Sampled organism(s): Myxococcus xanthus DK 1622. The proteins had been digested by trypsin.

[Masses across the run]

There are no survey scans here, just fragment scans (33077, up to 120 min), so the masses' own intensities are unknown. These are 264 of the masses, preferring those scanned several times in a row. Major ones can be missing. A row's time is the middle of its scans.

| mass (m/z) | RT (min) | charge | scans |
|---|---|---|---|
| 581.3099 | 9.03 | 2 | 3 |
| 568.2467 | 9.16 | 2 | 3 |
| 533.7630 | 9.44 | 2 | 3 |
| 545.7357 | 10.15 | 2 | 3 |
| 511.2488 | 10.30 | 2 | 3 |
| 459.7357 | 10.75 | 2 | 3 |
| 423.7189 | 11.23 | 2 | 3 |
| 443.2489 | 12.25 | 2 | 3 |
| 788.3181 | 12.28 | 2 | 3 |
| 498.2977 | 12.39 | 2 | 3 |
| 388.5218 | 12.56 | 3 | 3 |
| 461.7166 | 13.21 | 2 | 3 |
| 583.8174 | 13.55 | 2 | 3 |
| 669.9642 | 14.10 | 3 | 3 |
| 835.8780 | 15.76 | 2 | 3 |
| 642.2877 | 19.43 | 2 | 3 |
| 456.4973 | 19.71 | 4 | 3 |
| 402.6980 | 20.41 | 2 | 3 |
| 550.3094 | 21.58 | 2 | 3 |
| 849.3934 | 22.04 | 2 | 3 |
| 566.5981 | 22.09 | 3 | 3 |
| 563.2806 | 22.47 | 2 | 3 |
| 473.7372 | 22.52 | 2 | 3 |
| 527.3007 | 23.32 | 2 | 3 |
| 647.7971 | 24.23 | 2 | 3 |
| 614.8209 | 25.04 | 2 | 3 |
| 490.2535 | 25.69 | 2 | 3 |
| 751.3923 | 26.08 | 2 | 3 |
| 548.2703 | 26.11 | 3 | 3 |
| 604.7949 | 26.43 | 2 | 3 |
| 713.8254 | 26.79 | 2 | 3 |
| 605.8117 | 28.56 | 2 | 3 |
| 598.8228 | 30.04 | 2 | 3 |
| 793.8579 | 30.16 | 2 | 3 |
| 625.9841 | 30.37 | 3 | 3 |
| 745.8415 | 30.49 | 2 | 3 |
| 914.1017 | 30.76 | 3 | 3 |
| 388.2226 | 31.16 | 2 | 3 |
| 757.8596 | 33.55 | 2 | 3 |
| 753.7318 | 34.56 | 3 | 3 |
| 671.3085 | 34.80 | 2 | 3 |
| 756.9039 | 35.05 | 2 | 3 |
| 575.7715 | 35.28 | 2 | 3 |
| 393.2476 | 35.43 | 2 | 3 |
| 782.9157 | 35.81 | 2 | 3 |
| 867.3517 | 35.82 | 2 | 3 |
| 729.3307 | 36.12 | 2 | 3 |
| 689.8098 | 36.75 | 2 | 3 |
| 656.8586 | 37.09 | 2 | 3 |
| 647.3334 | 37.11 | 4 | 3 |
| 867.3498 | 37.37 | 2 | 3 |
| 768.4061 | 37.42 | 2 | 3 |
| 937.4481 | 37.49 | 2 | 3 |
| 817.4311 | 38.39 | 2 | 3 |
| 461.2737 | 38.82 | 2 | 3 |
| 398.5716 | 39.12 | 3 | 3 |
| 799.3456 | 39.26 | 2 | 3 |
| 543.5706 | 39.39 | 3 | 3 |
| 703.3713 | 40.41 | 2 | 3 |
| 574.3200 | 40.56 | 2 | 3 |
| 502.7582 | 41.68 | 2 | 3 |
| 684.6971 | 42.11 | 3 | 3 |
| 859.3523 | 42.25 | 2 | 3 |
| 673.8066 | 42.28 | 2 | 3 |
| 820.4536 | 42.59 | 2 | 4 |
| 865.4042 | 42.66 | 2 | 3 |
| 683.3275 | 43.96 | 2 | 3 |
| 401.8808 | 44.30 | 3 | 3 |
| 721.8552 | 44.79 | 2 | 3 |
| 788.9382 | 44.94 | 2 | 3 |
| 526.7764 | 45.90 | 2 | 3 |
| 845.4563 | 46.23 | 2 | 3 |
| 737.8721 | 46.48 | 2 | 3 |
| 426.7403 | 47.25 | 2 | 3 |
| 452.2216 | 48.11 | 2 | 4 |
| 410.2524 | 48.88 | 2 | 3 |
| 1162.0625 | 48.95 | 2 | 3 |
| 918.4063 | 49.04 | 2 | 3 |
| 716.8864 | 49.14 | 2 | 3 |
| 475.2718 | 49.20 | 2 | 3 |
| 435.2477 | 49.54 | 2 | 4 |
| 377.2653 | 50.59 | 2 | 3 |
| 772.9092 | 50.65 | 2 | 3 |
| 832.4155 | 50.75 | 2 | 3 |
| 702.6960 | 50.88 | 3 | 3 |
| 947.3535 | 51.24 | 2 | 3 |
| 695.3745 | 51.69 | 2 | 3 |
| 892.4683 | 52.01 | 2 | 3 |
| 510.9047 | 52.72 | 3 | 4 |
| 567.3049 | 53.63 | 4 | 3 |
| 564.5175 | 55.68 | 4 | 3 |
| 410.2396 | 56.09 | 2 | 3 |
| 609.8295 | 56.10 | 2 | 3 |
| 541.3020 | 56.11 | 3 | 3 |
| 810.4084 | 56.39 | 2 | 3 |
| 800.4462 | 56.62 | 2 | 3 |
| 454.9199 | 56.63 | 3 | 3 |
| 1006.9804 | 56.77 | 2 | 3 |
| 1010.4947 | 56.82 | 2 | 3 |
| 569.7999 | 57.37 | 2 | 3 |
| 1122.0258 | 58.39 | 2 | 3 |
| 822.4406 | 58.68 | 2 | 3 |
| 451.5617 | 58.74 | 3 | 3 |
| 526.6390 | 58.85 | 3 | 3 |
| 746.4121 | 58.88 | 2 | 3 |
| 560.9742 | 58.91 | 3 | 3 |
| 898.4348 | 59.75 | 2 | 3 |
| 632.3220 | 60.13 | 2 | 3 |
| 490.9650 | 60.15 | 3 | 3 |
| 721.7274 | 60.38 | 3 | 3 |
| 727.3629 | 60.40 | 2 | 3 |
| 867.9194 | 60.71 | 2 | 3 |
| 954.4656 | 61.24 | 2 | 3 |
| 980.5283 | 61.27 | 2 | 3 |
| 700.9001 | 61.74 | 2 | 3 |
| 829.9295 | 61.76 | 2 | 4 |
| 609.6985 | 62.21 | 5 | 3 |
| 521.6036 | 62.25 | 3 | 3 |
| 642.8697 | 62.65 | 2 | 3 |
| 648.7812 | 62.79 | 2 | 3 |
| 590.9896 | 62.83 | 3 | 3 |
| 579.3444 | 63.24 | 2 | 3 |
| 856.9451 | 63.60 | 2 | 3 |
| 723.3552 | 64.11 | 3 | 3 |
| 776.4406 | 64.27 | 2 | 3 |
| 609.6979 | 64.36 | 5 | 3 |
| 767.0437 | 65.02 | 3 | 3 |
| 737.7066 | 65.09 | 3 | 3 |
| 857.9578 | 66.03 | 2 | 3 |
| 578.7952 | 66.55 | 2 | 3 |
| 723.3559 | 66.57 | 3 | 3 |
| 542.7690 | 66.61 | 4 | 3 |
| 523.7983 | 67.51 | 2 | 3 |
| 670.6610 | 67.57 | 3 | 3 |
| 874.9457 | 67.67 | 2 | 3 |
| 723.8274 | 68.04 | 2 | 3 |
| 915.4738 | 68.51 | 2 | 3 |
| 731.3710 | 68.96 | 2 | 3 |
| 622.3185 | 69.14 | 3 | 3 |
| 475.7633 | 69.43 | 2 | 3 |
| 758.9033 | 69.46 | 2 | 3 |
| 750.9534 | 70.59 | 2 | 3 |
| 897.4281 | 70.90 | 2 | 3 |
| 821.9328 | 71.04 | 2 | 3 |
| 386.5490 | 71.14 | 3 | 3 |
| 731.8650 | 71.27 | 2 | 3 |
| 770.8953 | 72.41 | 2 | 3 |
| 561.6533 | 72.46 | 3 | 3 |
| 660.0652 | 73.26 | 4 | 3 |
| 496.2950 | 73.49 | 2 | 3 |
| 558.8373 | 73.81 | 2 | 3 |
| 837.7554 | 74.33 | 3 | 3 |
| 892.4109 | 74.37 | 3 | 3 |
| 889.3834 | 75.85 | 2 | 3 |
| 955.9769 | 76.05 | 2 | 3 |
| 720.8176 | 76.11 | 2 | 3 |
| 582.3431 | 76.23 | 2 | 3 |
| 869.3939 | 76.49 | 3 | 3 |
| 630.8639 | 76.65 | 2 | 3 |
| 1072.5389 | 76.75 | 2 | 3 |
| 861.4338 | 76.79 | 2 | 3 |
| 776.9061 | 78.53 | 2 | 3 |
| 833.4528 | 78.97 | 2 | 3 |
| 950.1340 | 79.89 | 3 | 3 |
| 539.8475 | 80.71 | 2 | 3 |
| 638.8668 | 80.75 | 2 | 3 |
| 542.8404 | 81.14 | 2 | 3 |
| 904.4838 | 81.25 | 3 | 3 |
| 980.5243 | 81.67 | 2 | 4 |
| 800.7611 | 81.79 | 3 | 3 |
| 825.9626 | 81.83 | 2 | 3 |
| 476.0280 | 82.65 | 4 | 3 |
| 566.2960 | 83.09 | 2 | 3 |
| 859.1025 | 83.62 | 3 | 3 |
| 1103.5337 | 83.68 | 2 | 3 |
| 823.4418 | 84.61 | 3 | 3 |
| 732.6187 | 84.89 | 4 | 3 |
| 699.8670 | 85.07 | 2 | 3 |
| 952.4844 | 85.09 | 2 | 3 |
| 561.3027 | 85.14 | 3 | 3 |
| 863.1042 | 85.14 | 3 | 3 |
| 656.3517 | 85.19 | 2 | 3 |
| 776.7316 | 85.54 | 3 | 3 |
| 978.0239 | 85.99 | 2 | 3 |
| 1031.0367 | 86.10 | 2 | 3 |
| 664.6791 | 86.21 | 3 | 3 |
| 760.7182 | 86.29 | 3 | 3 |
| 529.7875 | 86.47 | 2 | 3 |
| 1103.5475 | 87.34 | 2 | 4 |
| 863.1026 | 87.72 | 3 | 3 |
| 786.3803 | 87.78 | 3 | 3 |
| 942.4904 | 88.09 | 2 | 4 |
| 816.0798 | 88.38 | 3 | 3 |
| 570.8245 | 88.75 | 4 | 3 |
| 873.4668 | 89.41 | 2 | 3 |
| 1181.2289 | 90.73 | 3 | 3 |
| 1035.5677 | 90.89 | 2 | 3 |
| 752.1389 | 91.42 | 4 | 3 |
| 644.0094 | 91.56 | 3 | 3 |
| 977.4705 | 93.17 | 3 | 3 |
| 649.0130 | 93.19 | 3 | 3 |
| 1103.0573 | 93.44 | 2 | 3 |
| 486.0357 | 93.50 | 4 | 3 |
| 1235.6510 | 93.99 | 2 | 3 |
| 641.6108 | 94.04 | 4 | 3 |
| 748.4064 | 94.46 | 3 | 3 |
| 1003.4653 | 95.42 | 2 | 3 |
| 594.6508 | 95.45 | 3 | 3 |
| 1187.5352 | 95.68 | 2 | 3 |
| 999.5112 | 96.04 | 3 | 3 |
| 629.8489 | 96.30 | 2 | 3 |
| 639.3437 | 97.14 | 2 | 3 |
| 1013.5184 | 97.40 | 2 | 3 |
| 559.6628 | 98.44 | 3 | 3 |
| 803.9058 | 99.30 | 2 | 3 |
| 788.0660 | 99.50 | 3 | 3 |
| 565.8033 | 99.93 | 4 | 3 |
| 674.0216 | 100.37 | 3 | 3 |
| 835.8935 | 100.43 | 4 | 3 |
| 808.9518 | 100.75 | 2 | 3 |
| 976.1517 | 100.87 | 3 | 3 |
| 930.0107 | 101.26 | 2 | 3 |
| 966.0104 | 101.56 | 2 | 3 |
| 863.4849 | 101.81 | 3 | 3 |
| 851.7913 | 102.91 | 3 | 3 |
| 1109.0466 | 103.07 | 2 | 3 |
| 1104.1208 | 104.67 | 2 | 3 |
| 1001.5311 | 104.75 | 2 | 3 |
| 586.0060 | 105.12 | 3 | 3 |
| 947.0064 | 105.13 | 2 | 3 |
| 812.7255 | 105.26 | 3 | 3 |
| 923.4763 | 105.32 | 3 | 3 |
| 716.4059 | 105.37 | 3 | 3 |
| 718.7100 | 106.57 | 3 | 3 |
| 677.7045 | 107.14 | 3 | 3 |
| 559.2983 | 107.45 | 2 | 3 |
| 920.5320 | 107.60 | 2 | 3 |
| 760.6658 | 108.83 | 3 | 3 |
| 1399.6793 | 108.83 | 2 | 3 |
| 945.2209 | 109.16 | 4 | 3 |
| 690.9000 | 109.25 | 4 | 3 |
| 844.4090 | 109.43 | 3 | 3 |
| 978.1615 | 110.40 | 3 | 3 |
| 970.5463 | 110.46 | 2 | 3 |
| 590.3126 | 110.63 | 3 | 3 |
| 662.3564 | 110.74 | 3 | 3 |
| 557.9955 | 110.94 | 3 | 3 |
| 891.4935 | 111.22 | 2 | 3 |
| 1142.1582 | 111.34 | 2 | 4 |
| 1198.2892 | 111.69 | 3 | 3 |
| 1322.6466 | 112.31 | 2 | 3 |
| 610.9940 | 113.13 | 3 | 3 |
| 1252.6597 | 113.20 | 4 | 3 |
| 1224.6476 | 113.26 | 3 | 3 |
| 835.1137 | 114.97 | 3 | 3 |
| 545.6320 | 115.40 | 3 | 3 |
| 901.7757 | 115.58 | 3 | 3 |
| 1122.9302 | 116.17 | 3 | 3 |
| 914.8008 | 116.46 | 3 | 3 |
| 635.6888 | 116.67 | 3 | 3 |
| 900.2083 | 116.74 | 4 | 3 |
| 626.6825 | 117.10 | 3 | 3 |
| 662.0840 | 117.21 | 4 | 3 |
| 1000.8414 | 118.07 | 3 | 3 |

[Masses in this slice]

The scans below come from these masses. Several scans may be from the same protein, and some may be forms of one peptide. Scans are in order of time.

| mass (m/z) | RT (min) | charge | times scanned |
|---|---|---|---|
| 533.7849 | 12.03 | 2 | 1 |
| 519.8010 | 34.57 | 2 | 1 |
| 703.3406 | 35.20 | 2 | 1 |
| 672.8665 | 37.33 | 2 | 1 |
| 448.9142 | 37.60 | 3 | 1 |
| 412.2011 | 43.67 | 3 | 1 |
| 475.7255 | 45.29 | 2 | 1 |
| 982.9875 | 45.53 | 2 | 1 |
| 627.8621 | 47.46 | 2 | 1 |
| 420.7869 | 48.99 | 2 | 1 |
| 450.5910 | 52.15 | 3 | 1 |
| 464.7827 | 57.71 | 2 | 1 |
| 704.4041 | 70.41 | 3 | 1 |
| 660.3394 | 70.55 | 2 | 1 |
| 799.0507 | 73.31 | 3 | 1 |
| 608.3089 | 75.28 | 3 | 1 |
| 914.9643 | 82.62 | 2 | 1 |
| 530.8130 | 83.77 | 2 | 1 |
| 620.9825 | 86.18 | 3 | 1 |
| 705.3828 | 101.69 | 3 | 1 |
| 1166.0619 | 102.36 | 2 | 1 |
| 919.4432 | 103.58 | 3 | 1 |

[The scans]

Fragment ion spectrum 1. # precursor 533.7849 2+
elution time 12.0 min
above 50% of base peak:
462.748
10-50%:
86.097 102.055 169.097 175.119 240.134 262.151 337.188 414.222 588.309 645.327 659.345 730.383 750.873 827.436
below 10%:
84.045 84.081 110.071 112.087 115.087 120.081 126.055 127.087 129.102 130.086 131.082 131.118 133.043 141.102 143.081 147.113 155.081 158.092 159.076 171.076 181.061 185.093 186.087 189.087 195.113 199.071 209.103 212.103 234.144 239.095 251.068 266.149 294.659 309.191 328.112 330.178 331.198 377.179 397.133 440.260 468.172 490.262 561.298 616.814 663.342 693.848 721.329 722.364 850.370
Plausible peptides:
* AAPPAAPASSAR (confidence 0.99)
Interpreted peaks: {"175.119": "y1 +R", "588.309": "y6", "294.659": "y6 2+", "659.345": "y7 +A", "330.178": "y7 2+", "730.383": "y8 +A", "827.436": "y9 +P", "414.222": "y9 2+", "462.748": "y10 2+ +P", "143.081": "b2 +AA", "240.134": "b3 +P", "337.188": "b4 +P", "158.092": "y1-NH3", "115.087": "a2", "309.191": "a4", "131.082": "int(AS-CO)", "141.102": "int(AP-CO)", "159.076": "int(AS)", "169.097": "int(AP)", "195.113": "int(PP)", "266.149": "int(APP)", "112.087": "Imm-R-NH3"}

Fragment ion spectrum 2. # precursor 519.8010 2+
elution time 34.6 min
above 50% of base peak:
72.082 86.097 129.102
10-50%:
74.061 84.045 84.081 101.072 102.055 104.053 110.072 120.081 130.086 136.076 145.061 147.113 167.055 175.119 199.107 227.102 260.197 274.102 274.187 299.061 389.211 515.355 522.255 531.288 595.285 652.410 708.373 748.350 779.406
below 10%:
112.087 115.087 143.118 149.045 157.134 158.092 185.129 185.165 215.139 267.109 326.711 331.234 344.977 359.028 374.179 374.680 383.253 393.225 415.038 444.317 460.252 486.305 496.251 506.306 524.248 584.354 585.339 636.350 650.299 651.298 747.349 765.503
Plausible peptides:
* SGELHALALK (confidence 0.99)
Interpreted peaks: {"147.113": "y1 +K", "260.197": "y2 +L", "331.234": "y3 +A", "444.317": "y4 +L", "515.355": "y5 +A", "652.410": "y6 +H", "326.711": "y6 2+", "765.503": "y7 +L", "383.253": "y7 2+", "145.061": "b2 +SG", "274.102": "b3 +E", "524.248": "b5 +LH", "595.285": "b6 +A", "708.373": "b7 +L", "779.406": "b8 +A", "129.102": "y1-H2O", "130.086": "y1-NH3", "496.251": "a5", "393.225": "int(HALA)", "84.045": "Imm-E-H2O", "84.081": "Imm-K-NH3", "86.097": "Imm-L/I", "102.055": "Imm-E", "110.072": "Imm-H"}

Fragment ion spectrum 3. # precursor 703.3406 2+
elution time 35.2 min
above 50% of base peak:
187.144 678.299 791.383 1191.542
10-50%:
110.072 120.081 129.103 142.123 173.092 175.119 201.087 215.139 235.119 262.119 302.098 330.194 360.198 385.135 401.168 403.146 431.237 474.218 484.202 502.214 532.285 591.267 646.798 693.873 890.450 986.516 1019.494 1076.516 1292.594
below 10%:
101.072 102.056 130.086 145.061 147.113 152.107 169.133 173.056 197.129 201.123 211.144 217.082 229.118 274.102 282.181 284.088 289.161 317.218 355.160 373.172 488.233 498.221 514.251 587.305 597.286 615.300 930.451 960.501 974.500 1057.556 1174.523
Plausible peptides:
* ITDGEVLSC(cam)AANR (confidence 0.99)
Interpreted peaks: {"175.119": "y1 +R", "289.161": "y2 +N", "360.198": "y3 +A", "431.237": "y4 +A", "591.267": "y5 +C(cam)", "678.299": "y6 +S", "791.383": "y7 +L", "890.450": "y8 +V", "1019.494": "y9 +E", "1076.516": "y10 +G", "1191.542": "y11 +D", "1292.594": "y12 +T", "646.798": "y12 2+", "215.139": "b2 +IT", "615.300": "b6", "1174.523": "y11-NH3", "197.129": "b2-H2O", "498.221": "b5-H2O", "597.286": "b6-H2O", "187.144": "a2", "587.305": "a6", "145.061": "int(DG-CO)", "173.056": "int(DG)", "201.123": "int(LS)", "217.082": "int(TD)", "229.118": "int(EV)", "274.102": "int(TDG)", "284.088": "int(DGE-H2O)", "302.098": "int(DGE)", "401.168": "int(DGEV)", "403.146": "int(TDGE)", "102.056": "Imm-E"}

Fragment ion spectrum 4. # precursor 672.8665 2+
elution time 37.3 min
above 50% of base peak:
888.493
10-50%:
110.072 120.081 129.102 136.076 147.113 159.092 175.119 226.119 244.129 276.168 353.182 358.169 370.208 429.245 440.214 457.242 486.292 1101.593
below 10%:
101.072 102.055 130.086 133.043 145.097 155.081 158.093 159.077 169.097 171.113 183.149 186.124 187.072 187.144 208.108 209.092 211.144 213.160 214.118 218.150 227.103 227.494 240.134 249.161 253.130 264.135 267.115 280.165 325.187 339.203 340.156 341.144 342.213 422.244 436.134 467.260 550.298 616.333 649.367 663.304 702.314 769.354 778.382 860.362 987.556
Plausible peptides:
* DKNVPAAVQGFAK (confidence 0.99)
Interpreted peaks: {"147.113": "y1 +K", "218.150": "y2 +A", "422.244": "y4 +GF", "550.298": "y5 +Q", "649.367": "y6 +V", "325.187": "y6 2+", "888.493": "y9 +PAA", "987.556": "y10 +V", "244.129": "b2 +DK", "358.169": "b3 +N", "457.242": "b4 +V", "129.102": "y1-H2O", "130.086": "y1-NH3", "226.119": "b2-H2O", "227.103": "b2-NH3", "341.144": "b3-NH3", "440.214": "b4-NH3", "429.245": "a4", "169.097": "int(PA)", "171.113": "int(AV)", "186.124": "int(NV-CO)", "214.118": "int(NV)", "240.134": "int(PAA)", "339.203": "int(VPAA)", "342.213": "int(KNV)", "370.208": "int(AAVQ)", "467.260": "int(PAAVQ)", "101.072": "Imm-Q", "120.081": "Imm-F"}

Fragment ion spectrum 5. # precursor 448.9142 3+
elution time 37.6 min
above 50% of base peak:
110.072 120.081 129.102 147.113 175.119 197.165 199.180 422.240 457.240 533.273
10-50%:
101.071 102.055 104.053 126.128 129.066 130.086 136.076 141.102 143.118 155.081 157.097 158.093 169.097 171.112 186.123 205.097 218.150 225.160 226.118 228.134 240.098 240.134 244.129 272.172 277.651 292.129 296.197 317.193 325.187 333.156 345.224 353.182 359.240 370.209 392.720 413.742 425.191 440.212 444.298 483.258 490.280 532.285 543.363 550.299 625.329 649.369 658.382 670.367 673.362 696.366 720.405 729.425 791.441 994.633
The same neutral mass as scan 4, at another charge and at about the same time. Shared peaks include scan 4's b2, b4, y1, y2, y4, y5, y6 and y6 2+.
Plausible peptides:
* DKNVPAAVQGFAK (confidence 0.99)
Interpreted peaks: {"147.113": "y1 +K", "218.150": "y2 +A", "422.240": "y4 +GF", "550.299": "y5 +Q", "649.369": "y6 +V", "325.187": "y6 2+", "720.405": "y7 +A", "791.441": "y8 +A", "244.129": "b2 +DK", "457.240": "b4 +NV", "277.651": "b5 2+ +P", "625.329": "b6 +A", "696.366": "b7 +A", "129.102": "y1-H2O", "130.086": "y1-NH3", "533.273": "y5-NH3", "226.118": "b2-H2O", "440.212": "b4-NH3", "240.134": "int(PAA)", "333.156": "int(QGF)", "370.209": "int(AAVQ)", "101.071": "Imm-Q", "120.081": "Imm-F"}

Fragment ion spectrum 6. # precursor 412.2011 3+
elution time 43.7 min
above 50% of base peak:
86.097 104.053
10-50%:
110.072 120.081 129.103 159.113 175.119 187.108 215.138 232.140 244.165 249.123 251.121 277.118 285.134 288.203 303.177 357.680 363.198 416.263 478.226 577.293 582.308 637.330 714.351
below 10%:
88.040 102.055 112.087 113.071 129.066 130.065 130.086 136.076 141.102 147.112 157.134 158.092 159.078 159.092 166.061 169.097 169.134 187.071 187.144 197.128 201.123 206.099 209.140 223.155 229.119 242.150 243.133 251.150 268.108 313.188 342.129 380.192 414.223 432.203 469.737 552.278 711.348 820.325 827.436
Plausible peptides:
* MFELHVDSTR (confidence 0.99)
Interpreted peaks: {"175.119": "y1 +R", "363.198": "y3 +ST", "478.226": "y4 +D", "577.293": "y5 +V", "714.351": "y6 +H", "357.680": "y6 2+", "827.436": "y7 +L", "414.223": "y7 2+", "552.278": "y9 2+ +FE", "158.092": "y1-NH3", "469.737": "y8-H2O 2+", "251.121": "a2", "215.138": "int(EL-CO)", "223.155": "int(LH-CO)", "243.133": "int(EL)", "249.123": "int(FE-CO)", "251.150": "int(LH)", "277.118": "int(FE)", "380.192": "int(ELH)", "86.097": "Imm-L/I", "88.040": "Imm-D", "102.055": "Imm-E", "104.053": "Imm-M", "110.072": "Imm-H", "112.087": "Imm-R-NH3", "120.081": "Imm-F"}

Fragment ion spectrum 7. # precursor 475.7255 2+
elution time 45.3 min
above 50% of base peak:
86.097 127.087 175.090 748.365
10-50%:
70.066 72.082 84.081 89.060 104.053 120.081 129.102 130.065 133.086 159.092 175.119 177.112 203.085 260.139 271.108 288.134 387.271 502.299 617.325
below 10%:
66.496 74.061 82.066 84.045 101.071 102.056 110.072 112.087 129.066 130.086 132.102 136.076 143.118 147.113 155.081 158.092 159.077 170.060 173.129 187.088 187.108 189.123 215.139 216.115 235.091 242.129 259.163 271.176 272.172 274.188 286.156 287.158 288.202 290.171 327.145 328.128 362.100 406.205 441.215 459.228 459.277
Plausible peptides:
* AMMDDVLR (confidence 0.99)
Interpreted peaks: {"175.119": "y1 +R", "288.202": "y2 +L", "387.271": "y3 +V", "502.299": "y4 +D", "617.325": "y5 +D", "748.365": "y6 +M", "203.085": "b2 +AM", "158.092": "y1-NH3", "271.176": "y2-NH3", "175.090": "a2", "362.100": "int(MDD)", "72.082": "Imm-V", "86.097": "Imm-L/I", "104.053": "Imm-M", "112.087": "Imm-R-NH3"}

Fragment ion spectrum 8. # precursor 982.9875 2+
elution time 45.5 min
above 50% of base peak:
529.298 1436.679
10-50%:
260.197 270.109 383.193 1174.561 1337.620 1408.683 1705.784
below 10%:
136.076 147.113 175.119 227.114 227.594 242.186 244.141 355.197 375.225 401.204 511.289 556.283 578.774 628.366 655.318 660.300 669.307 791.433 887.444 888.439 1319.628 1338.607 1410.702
Plausible peptides:
* SRPSGAPYAGTEYVPGDLK (confidence 0.99)
Interpreted peaks: {"147.113": "y1 +K", "260.197": "y2 +L", "375.225": "y3 +D", "529.298": "y5 +PG", "628.366": "y6 +V", "791.433": "y7 +Y", "244.141": "b2 +SR", "556.283": "b6", "887.444": "b9 +PYA", "1174.561": "b12 +GTE", "1337.620": "b13 +Y", "669.307": "b13 2+", "1436.679": "b14 +V", "1705.784": "b17 +PGD", "242.186": "y2-H2O", "511.289": "y5-H2O", "227.114": "b2-NH3", "578.774": "b12-H2O 2+", "660.300": "b13-H2O 2+", "1408.683": "a14", "270.109": "int(PGD)", "383.193": "int(PGDL)", "136.076": "Imm-Y"}

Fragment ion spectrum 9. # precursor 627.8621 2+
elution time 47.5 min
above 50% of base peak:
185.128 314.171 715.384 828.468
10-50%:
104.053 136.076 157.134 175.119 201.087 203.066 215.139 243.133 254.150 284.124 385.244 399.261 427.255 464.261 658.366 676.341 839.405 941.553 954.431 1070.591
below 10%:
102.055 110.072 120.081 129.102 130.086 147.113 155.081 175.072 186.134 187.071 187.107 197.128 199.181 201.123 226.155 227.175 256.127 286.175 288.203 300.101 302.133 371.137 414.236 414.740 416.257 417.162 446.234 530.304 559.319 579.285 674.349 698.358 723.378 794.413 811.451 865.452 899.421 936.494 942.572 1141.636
Plausible peptides:
* LAEIIGQNQLR (confidence 0.99)
Interpreted peaks: {"175.119": "y1 +R", "288.203": "y2 +L", "416.257": "y3 +Q", "530.304": "y4 +N", "658.366": "y5 +Q", "715.384": "y6 +G", "828.468": "y7 +I", "414.740": "y7 2+", "941.553": "y8 +I", "1070.591": "y9 +E", "1141.636": "y10 +A", "185.128": "b2 +LA", "314.171": "b3 +E", "427.255": "b4 +I", "698.358": "y6-NH3", "157.134": "a2", "286.175": "a3", "399.261": "a4", "199.181": "int(II-CO)", "201.087": "int(AE)", "215.139": "int(EI-CO)", "227.175": "int(II)", "243.133": "int(EI)", "102.055": "Imm-E", "186.134": "b2 13C"}
Probable second peptide in the scan: DSVDYPDFAAR [z=2] - b2 203.066, b3 302.133, b4 417.162, y4 464.261, y5 579.285, y6 676.341, y7 839.405, y8 954.431

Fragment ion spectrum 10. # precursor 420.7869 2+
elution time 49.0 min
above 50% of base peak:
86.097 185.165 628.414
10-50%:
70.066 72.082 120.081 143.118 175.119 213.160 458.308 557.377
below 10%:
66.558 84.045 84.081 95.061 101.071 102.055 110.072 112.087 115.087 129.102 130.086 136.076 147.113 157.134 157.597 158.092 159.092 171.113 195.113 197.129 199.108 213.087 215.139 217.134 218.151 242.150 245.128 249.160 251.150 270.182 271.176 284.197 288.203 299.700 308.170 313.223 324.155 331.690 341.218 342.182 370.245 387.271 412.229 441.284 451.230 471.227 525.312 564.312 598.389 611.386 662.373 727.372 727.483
Plausible peptides:
* LVAVAVIR (confidence 0.99)
Interpreted peaks: {"175.119": "y1 +R", "288.203": "y2 +I", "387.271": "y3 +V", "458.308": "y4 +A", "557.377": "y5 +V", "628.414": "y6 +A", "727.483": "y7 +V", "213.160": "b2 +LV", "284.197": "b3 +A", "158.092": "y1-NH3", "271.176": "y2-NH3", "370.245": "y3-NH3", "441.284": "y4-NH3", "611.386": "y6-NH3", "185.165": "a2", "143.118": "int(VA-CO)", "171.113": "int(VA)", "242.150": "int(AVA)", "270.182": "int(VAV)", "341.218": "int(VAVA)", "72.082": "Imm-V", "86.097": "Imm-L/I", "112.087": "Imm-R-NH3"}

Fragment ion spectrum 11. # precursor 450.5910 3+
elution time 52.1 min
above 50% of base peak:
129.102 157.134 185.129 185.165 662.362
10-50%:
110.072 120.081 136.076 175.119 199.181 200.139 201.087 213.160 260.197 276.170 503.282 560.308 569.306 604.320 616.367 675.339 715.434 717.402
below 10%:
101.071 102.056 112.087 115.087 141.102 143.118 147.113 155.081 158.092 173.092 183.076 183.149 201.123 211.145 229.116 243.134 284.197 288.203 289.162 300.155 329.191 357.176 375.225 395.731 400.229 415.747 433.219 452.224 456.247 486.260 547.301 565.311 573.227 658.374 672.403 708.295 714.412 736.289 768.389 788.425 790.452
Plausible peptides:
* LVEAFKPLYGGR (confidence 0.99)
Interpreted peaks: {"175.119": "y1 +R", "289.162": "y3 +GG", "452.224": "y4 +Y", "565.311": "y5 +L", "662.362": "y6 +P", "790.452": "y7 +K", "395.731": "y7 2+", "569.306": "y10 2+ +EAF", "213.160": "b2 +LV", "560.308": "b5 +EAF", "158.092": "y1-NH3", "185.165": "a2", "300.155": "int(VEA)", "102.056": "Imm-E", "112.087": "Imm-R-NH3", "120.081": "Imm-F", "136.076": "Imm-Y"}
Probable second peptide in the scan: ALVLQDLK [z=2] - y1 147.113, b2 185.129, y2 260.197, b3 284.197, y3 375.225, y4 503.282, y5 616.367, y6 715.434

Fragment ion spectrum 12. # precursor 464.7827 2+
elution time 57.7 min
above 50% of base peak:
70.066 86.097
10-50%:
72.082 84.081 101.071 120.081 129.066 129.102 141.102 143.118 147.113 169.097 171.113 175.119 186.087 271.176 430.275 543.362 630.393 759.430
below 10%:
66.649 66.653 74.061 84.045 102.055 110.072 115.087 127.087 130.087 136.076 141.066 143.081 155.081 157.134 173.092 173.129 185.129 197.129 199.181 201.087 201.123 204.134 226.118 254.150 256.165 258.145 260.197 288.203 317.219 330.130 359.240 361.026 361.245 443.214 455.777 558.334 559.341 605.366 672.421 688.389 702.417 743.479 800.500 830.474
Plausible peptides:
* GAGLSLAALR (confidence 0.99)
Interpreted peaks: {"175.119": "y1 +R", "288.203": "y2 +L", "359.240": "y3 +A", "430.275": "y4 +A", "543.362": "y5 +L", "630.393": "y6 +S", "743.479": "y7 +L", "800.500": "y8 +G", "129.066": "b2 +GA", "186.087": "b3 +G", "271.176": "y2-NH3", "101.071": "a2", "455.777": "precursor-H2O 2+", "256.165": "int(LAA)", "258.145": "int(GLS)", "86.097": "Imm-L/I"}
Probable second peptide in the scan: GLAEEILGK [z=2] - y1 147.113, b2 171.113, y2 204.134, y3 317.219, y5 559.341, y6 688.389, y7 759.430

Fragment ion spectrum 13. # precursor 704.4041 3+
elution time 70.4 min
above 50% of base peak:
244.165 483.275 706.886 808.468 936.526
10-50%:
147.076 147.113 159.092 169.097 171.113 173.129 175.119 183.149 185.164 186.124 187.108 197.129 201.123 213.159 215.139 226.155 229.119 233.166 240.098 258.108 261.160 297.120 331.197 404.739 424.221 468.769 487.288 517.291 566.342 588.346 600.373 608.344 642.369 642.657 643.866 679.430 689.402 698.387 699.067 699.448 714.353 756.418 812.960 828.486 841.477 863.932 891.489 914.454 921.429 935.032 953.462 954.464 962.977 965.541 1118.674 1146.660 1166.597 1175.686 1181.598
Plausible peptides:
* RPAGALLEQPLHEVLGVSPK (confidence 0.99)
Interpreted peaks: {"147.113": "y1 +K", "244.165": "y2 +P", "331.197": "y3 +S", "487.288": "y5 +GV", "600.373": "y6 +L", "699.448": "y7 +V", "828.486": "y8 +E", "965.541": "y9 +H", "483.275": "y9 2+", "1175.686": "y11 +PL", "588.346": "y11 2+", "566.342": "b6", "679.430": "b7 +L", "808.468": "b8 +E", "404.739": "b8 2+", "936.526": "b9 +Q", "468.769": "b9 2+", "517.291": "b10 2+ +P", "1146.660": "b11 +L", "642.369": "b12 2+ +H", "706.886": "b13 2+ +E", "756.418": "b14 2+ +V", "812.960": "b15 2+ +L", "841.477": "b16 2+ +G", "226.155": "y2-H2O", "643.866": "y12-NH3 2+", "1118.674": "a11", "169.097": "int(PA)", "171.113": "int(LG)", "185.164": "int(VL-CO)", "187.108": "int(VS)", "201.123": "int(EV-CO)", "213.159": "int(VL)", "229.119": "int(EV)", "240.098": "int(EQ-H2O)", "258.108": "int(EQ)", "689.402": "int(PLHEVL)"}

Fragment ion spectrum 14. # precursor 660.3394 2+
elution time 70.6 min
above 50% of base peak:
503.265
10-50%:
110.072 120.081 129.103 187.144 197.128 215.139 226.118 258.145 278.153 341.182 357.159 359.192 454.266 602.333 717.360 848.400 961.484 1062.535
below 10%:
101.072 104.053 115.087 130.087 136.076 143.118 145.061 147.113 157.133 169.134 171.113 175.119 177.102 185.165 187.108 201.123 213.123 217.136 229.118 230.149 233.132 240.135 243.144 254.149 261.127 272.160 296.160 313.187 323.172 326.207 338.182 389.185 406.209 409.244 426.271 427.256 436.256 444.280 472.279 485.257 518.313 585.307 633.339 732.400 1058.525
Plausible peptides:
* SGLTLMDVPQMK (confidence 0.99)
Interpreted peaks: {"147.113": "y1 +K", "278.153": "y2 +M", "406.209": "y3 +Q", "503.265": "y4 +P", "602.333": "y5 +V", "717.360": "y6 +D", "848.400": "y7 +M", "961.484": "y8 +L", "1062.535": "y9 +T", "145.061": "b2 +SG", "258.145": "b3 +L", "359.192": "b4 +T", "472.279": "b5 +L", "129.103": "y1-H2O", "130.087": "y1-NH3", "261.127": "y2-NH3", "389.185": "y3-NH3", "485.257": "y4-H2O", "240.135": "b3-H2O", "341.182": "b4-H2O", "454.266": "b5-H2O", "585.307": "b6-H2O", "230.149": "a3", "444.280": "a5", "143.118": "int(GL-CO)", "169.134": "int(VP-CO)", "171.113": "int(GL)", "187.144": "int(LT-CO)", "197.128": "int(VP)", "215.139": "int(LT)", "226.118": "int(PQ)", "254.149": "int(GLT-H2O)", "272.160": "int(GLT)", "357.159": "int(PQM)", "101.072": "Imm-Q", "104.053": "Imm-M"}

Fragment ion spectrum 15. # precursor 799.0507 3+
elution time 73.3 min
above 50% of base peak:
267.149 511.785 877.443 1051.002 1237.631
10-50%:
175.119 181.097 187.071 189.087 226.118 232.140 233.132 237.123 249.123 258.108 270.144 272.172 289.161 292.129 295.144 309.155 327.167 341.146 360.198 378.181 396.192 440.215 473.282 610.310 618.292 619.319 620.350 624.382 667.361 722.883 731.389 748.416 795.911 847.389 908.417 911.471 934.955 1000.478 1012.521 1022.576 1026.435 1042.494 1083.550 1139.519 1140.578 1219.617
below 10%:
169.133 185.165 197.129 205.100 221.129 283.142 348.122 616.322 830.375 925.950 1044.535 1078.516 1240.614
Plausible peptides:
* FFTMDYEQPVDHLRPWGTR (confidence 0.99)
Interpreted peaks: {"175.119": "y1 +R", "616.322": "y5", "511.785": "y8 2+ +HLR", "667.361": "y11 2+ +PVD", "731.389": "y12 2+ +Q", "795.911": "y13 2+ +E", "877.443": "y14 2+ +Y", "934.955": "y15 2+ +D", "1000.478": "y16 2+ +M", "1051.002": "y17 2+ +T", "295.144": "b2 +FF", "396.192": "b3 +T", "722.883": "y12-NH3 2+", "925.950": "y15-H2O 2+", "1042.494": "y17-NH3 2+", "378.181": "b3-H2O", "267.149": "a2", "169.133": "int(PV-CO)", "197.129": "int(PV)", "221.129": "int(FT-CO)", "226.118": "int(QP)", "249.123": "int(FT)", "258.108": "int(EQ)", "348.122": "int(TMD)", "440.215": "int(QPVD)"}

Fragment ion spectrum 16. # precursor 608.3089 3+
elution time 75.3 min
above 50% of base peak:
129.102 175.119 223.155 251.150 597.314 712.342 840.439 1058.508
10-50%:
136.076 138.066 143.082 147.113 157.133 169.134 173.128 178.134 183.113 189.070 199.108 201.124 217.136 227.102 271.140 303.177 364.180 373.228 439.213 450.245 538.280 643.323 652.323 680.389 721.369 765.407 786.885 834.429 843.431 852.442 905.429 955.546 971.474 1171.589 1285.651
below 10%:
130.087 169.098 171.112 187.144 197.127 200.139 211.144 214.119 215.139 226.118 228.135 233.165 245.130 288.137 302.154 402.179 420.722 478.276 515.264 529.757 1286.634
Plausible peptides:
* HLMGVNLSMKDFFQR (confidence 0.99)
Interpreted peaks: {"175.119": "y1 +R", "303.177": "y2 +Q", "450.245": "y3 +F", "597.314": "y4 +F", "712.342": "y5 +D", "840.439": "y6 +K", "420.722": "y6 2+", "971.474": "y7 +M", "1058.508": "y8 +S", "529.757": "y8 2+", "1171.589": "y9 +L", "643.323": "y10 2+ +N", "721.369": "y12 2+ +GV", "786.885": "y13 2+ +M", "843.431": "y14 2+ +L", "251.150": "b2 +HL", "439.213": "b4 +MG", "538.280": "b5 +V", "652.323": "b6 +N", "765.407": "b7 +L", "852.442": "b8 +S", "364.180": "b3-H2O", "834.429": "b8-H2O", "223.155": "a2", "173.128": "int(LS-CO)", "183.113": "int(LS-H2O)", "189.070": "int(MG)", "200.139": "int(NL-CO)", "201.124": "int(LS)", "214.119": "int(VN)", "217.136": "int(LM-CO)", "228.135": "int(NL)", "245.130": "int(LM)", "271.140": "int(GVN)", "288.137": "int(MGV)", "302.154": "int(LMG)", "402.179": "int(MGVN)"}

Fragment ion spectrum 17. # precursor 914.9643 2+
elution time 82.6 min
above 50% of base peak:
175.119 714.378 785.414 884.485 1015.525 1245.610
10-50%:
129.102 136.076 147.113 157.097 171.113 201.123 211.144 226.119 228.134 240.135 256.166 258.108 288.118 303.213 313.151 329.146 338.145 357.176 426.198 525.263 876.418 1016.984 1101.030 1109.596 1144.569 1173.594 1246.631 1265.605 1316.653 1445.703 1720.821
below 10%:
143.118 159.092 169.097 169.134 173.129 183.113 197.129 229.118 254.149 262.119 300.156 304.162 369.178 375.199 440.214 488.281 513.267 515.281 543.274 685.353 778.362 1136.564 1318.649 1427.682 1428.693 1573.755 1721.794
Plausible peptides:
* GVVQEATEMVAPELAER (confidence 0.90)
Interpreted peaks: {"175.119": "y1 +R", "304.162": "y2 +E", "375.199": "y3 +A", "488.281": "y4 +L", "714.378": "y6 +PE", "785.414": "y7 +A", "884.485": "y8 +V", "1015.525": "y9 +M", "1144.569": "y10 +E", "1245.610": "y11 +T", "1316.653": "y12 +A", "1445.703": "y13 +E", "1573.755": "y14 +Q", "157.097": "b2 +GV", "256.166": "b3 +V", "513.267": "b5 +QE", "685.353": "b7 +AT", "1427.682": "y13-H2O", "129.102": "a2", "143.118": "int(VA-CO)", "169.097": "int(AP)", "171.113": "int(VA)", "228.134": "int(VQ)", "258.108": "int(QE)", "329.146": "int(QEA)", "357.176": "int(VQE)", "1428.693": "y13-H2O 13C"}

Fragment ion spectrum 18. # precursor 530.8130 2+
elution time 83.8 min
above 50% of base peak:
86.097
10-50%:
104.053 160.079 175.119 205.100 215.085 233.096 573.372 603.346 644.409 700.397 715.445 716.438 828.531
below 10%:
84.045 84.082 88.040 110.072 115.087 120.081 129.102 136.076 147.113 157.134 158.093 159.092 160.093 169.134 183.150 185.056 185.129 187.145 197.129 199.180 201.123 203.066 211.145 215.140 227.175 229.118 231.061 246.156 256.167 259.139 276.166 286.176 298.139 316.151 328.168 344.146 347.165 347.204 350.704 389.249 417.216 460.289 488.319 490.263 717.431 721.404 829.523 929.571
Plausible peptides:
* MTLAALLTAR (confidence 0.99)
Interpreted peaks: {"175.119": "y1 +R", "246.156": "y2 +A", "347.204": "y3 +T", "460.289": "y4 +L", "573.372": "y5 +L", "644.409": "y6 +A", "715.445": "y7 +A", "828.531": "y8 +L", "929.571": "y9 +T", "233.096": "b2 +MT", "417.216": "b4 +LA", "158.093": "y1-NH3", "215.085": "b2-H2O", "328.168": "b3-H2O", "205.100": "a2", "157.134": "int(LA-CO)", "185.129": "int(LA)", "187.145": "int(TL-CO)", "197.129": "int(TL-H2O)", "199.180": "int(LL-CO)", "215.140": "int(TL)", "227.175": "int(LL)", "256.167": "int(LAA)", "286.176": "int(TLA)", "86.097": "Imm-L/I", "104.053": "Imm-M"}
Probable second peptide in the scan: DDLLDVLTR [z=2] - b2 231.061, y2 276.166, b3 344.146, y3 389.249, y4 488.319, y5 603.346

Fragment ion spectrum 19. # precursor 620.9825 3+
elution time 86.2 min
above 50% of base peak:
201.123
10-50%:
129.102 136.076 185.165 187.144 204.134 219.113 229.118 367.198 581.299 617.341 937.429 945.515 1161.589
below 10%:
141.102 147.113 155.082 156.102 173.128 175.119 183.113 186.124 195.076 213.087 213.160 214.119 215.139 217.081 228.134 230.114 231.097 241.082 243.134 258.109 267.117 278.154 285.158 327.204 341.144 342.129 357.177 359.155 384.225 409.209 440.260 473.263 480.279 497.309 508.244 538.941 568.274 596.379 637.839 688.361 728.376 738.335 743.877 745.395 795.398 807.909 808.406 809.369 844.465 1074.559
Plausible peptides:
* DIQETLSETVQHIYGK (confidence 0.99)
Interpreted peaks: {"147.113": "y1 +K", "204.134": "y2 +G", "367.198": "y3 +Y", "480.279": "y4 +I", "617.341": "y5 +H", "745.395": "y6 +Q", "844.465": "y7 +V", "945.515": "y8 +T", "473.263": "y8 2+", "1074.559": "y9 +E", "1161.589": "y10 +S", "581.299": "y10 2+", "637.839": "y11 2+ +L", "688.361": "y12 2+ +T", "229.118": "b2 +DI", "357.177": "b3 +Q", "129.102": "y1-H2O", "186.124": "y2-H2O", "728.376": "y6-NH3", "743.877": "y13-H2O 2+", "807.909": "y14-H2O 2+", "808.406": "y14-NH3 2+", "201.123": "a2", "187.144": "int(TL-CO)", "213.087": "int(ET-H2O)", "215.139": "int(TL)", "217.081": "int(SE)", "228.134": "int(VQ)", "230.114": "int(QE-CO)", "231.097": "int(ET)", "258.109": "int(QE)", "341.144": "int(QET-H2O)", "359.155": "int(QET)", "136.076": "Imm-Y"}

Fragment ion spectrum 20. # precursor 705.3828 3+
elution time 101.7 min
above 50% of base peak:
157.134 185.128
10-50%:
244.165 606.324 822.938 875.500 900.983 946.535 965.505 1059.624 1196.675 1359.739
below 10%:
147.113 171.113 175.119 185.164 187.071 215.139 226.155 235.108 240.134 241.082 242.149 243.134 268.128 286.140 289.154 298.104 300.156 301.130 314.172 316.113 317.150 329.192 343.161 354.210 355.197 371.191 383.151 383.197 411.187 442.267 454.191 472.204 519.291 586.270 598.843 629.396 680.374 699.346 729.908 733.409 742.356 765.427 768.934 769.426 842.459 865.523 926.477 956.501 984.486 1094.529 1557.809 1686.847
Plausible peptides:
* ALEGVDAVYHLAGLVSFQPK (confidence 0.99)
Interpreted peaks: {"147.113": "y1 +K", "244.165": "y2 +P", "519.291": "y4 +FQ", "606.324": "y5 +S", "875.500": "y8 +GLV", "946.535": "y9 +A", "1059.624": "y10 +L", "1196.675": "y11 +H", "598.843": "y11 2+", "1359.739": "y12 +Y", "680.374": "y12 2+", "729.908": "y13 2+ +V", "765.427": "y14 2+ +A", "822.938": "y15 2+ +D", "900.983": "y17 2+ +GV", "965.505": "y18 2+ +E", "185.128": "b2 +AL", "314.172": "b3 +E", "371.191": "b4 +G", "226.155": "y2-H2O", "355.197": "y3-NH3", "956.501": "y18-H2O 2+", "157.134": "a2", "171.113": "int(AV)", "187.071": "int(EG)", "215.139": "int(LE-CO)", "235.108": "int(SF)", "242.149": "int(LAG)", "243.134": "int(LE)", "268.128": "int(EGV-H2O)", "286.140": "int(EGV)", "300.156": "int(LEG)", "301.130": "int(YH)", "343.161": "int(GVDA)"}

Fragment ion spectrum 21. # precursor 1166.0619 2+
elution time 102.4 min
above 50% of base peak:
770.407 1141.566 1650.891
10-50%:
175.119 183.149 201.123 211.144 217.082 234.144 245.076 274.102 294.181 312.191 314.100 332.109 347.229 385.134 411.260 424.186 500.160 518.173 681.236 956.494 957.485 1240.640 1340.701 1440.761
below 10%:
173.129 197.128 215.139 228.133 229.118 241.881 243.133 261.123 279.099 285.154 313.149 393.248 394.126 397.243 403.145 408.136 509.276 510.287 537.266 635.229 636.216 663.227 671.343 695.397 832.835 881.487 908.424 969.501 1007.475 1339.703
Plausible peptides:
* DESADYPITVVGQWPYYLSK (confidence 0.99)
Interpreted peaks: {"234.144": "y2 +SK", "347.229": "y3 +L", "510.287": "y4 +Y", "770.407": "y6 +PY", "956.494": "y7 +W", "1141.566": "y9 +GQ", "1240.640": "y10 +V", "1339.703": "y11 +V", "1440.761": "y12 +T", "1650.891": "y14 +PI", "245.076": "b2 +DE", "332.109": "b3 +S", "403.145": "b4 +A", "518.173": "b5 +D", "681.236": "b6 +Y", "314.100": "b3-H2O", "385.134": "b4-H2O", "500.160": "b5-H2O", "663.227": "b6-H2O", "217.082": "a2", "173.129": "int(TV-CO)", "183.149": "int(PI-CO)", "197.128": "int(IT-H2O)", "201.123": "int(TV)", "211.144": "int(PI)", "215.139": "int(IT)", "261.123": "int(YP)", "274.102": "int(SAD)", "279.099": "int(DY)", "285.154": "int(VGQ)", "294.181": "int(PIT-H2O)", "312.191": "int(PIT)", "411.260": "int(PITV)", "424.186": "int(PYY)", "537.266": "int(PYYL)"}

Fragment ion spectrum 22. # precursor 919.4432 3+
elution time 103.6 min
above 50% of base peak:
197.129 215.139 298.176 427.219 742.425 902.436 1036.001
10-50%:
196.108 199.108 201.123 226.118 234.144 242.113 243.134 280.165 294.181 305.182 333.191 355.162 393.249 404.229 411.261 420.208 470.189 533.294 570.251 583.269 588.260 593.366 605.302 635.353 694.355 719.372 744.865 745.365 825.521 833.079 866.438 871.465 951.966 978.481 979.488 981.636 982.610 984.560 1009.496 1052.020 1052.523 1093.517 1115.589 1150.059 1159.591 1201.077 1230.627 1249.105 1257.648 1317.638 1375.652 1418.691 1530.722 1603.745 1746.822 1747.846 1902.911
Plausible peptides:
* GTTPTLDPQEIDIGEHWFWLDASK (confidence 0.99)
Interpreted peaks: {"234.144": "y2 +SK", "305.182": "y3 +A", "420.208": "y4 +D", "533.294": "y5 +L", "719.372": "y6 +W", "866.438": "y7 +F", "1052.523": "y8 +W", "1375.652": "y11 +GEH", "744.865": "y12 2+ +I", "1603.745": "y13 +D", "1036.001": "y17 2+", "1093.517": "y18 2+ +D", "1150.059": "y19 2+ +L", "1249.105": "y21 2+ +PT", "978.481": "y16-H2O 2+", "242.113": "b3-H2O", "355.162": "int(PQE)", "427.219": "int(PTLD)", "470.189": "int(DPQE)", "583.269": "int(PQEID)", "745.365": "y12 2+ 13C"}
Probable second peptide in the scan: EIPVTISIGVAEQTSDMLEPTHFIK [z=3] - b2 243.134, y6 742.425, y7 871.465, y9 1115.589, y12 1418.691

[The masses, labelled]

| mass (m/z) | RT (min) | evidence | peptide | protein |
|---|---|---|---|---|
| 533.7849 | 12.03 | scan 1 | AAPPAAPASSAR | SEC-C motif domain protein (Q1D0Y3) |
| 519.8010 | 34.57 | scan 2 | SGELHALALK | BolA/YrbA family protein (Q1DAS1) |
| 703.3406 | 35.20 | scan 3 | ITDGEVLSC(cam)AANR | Uncharacterized protein (Q1D4U8) |
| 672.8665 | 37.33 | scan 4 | DKNVPAAVQGFAK | Uncharacterized protein (Q1D4U8) |
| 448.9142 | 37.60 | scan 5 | DKNVPAAVQGFAK | Uncharacterized protein (Q1D4U8) |
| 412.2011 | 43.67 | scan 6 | MFELHVDSTR | NAD dependent epimerase/dehydratase family protein (Q1DC44) |
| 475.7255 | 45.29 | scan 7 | AMMDDVLR | Uncharacterized protein (Q1D4U8) |
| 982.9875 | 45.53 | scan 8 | SRPSGAPYAGTEYVPGDLK | NAD dependent epimerase/dehydratase family protein (Q1DC44) |
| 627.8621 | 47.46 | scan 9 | LAEIIGQNQLR | Uncharacterized protein (Q1D4U8) |
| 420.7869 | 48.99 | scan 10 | LVAVAVIR | Uncharacterized protein (Q1D4U8) |
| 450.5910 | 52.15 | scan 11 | LVEAFKPLYGGR | Lipoprotein (Q1CXP7) |
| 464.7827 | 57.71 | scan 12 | GAGLSLAALR | mrpA |
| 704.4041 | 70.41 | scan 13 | RPAGALLEQPLHEVLGVSPK | mrpA |
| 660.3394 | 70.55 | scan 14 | SGLTLMDVPQMK | Uncharacterized protein (Q1D4U8) |
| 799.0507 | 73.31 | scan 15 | FFTMDYEQPVDHLRPWGTR | Lipoprotein (Q1CXP7) |
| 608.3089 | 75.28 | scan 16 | HLMGVNLSMKDFFQR | NAD dependent epimerase/dehydratase family protein (Q1DC44) |
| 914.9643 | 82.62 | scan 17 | GVVQEATEMVAPELAER | mrpA |
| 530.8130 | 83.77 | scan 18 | MTLAALLTAR | SEC-C motif domain protein (Q1D0Y3) |
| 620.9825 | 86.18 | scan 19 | DIQETLSETVQHIYGK | NAD dependent epimerase/dehydratase family protein (Q1DC44) |
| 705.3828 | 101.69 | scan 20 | ALEGVDAVYHLAGLVSFQPK | NAD dependent epimerase/dehydratase family protein (Q1DC44) |
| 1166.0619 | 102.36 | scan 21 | DESADYPITVVGQWPYYLSK | NAD dependent epimerase/dehydratase family protein (Q1DC44) |
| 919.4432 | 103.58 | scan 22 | GTTPTLDPQEIDIGEHWFWLDASK | NAD dependent epimerase/dehydratase family protein (Q1DC44) |

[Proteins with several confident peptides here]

- Scans 1 and 18: 2 peptides of SEC-C motif domain protein (MXAN_5551, Q1D0Y3). These scans cover residues 42-53 and 366-375 of its 441 residues.
- Scans 3, 4, 5, 7, 9, 10 and 14: 6 peptides of Uncharacterized protein (MXAN_4150, Q1D4U8). These scans cover residues 139-149, 181-192, 274-281, 285-305 and 352-364 of its 377 residues.
- Scans 6, 8, 16, 19, 20, 21 and 22: 7 peptides of NAD dependent epimerase/dehydratase family protein (MXAN_1527, Q1DC44). These scans cover residues 33-51, 59-78, 83-92, 125-144, 225-239, 273-296 and 307-322 of its 342 residues.
- Scans 11 and 15: 2 peptides of Lipoprotein (MXAN_6709, Q1CXP7). These scans cover residues 78-96 and 171-182 of its 485 residues.
- Scans 12, 13 and 17: 3 peptides of histidine kinase (mrpA, Q1D246). These scans cover residues 49-68, 203-219 and 304-313 of its 341 residues.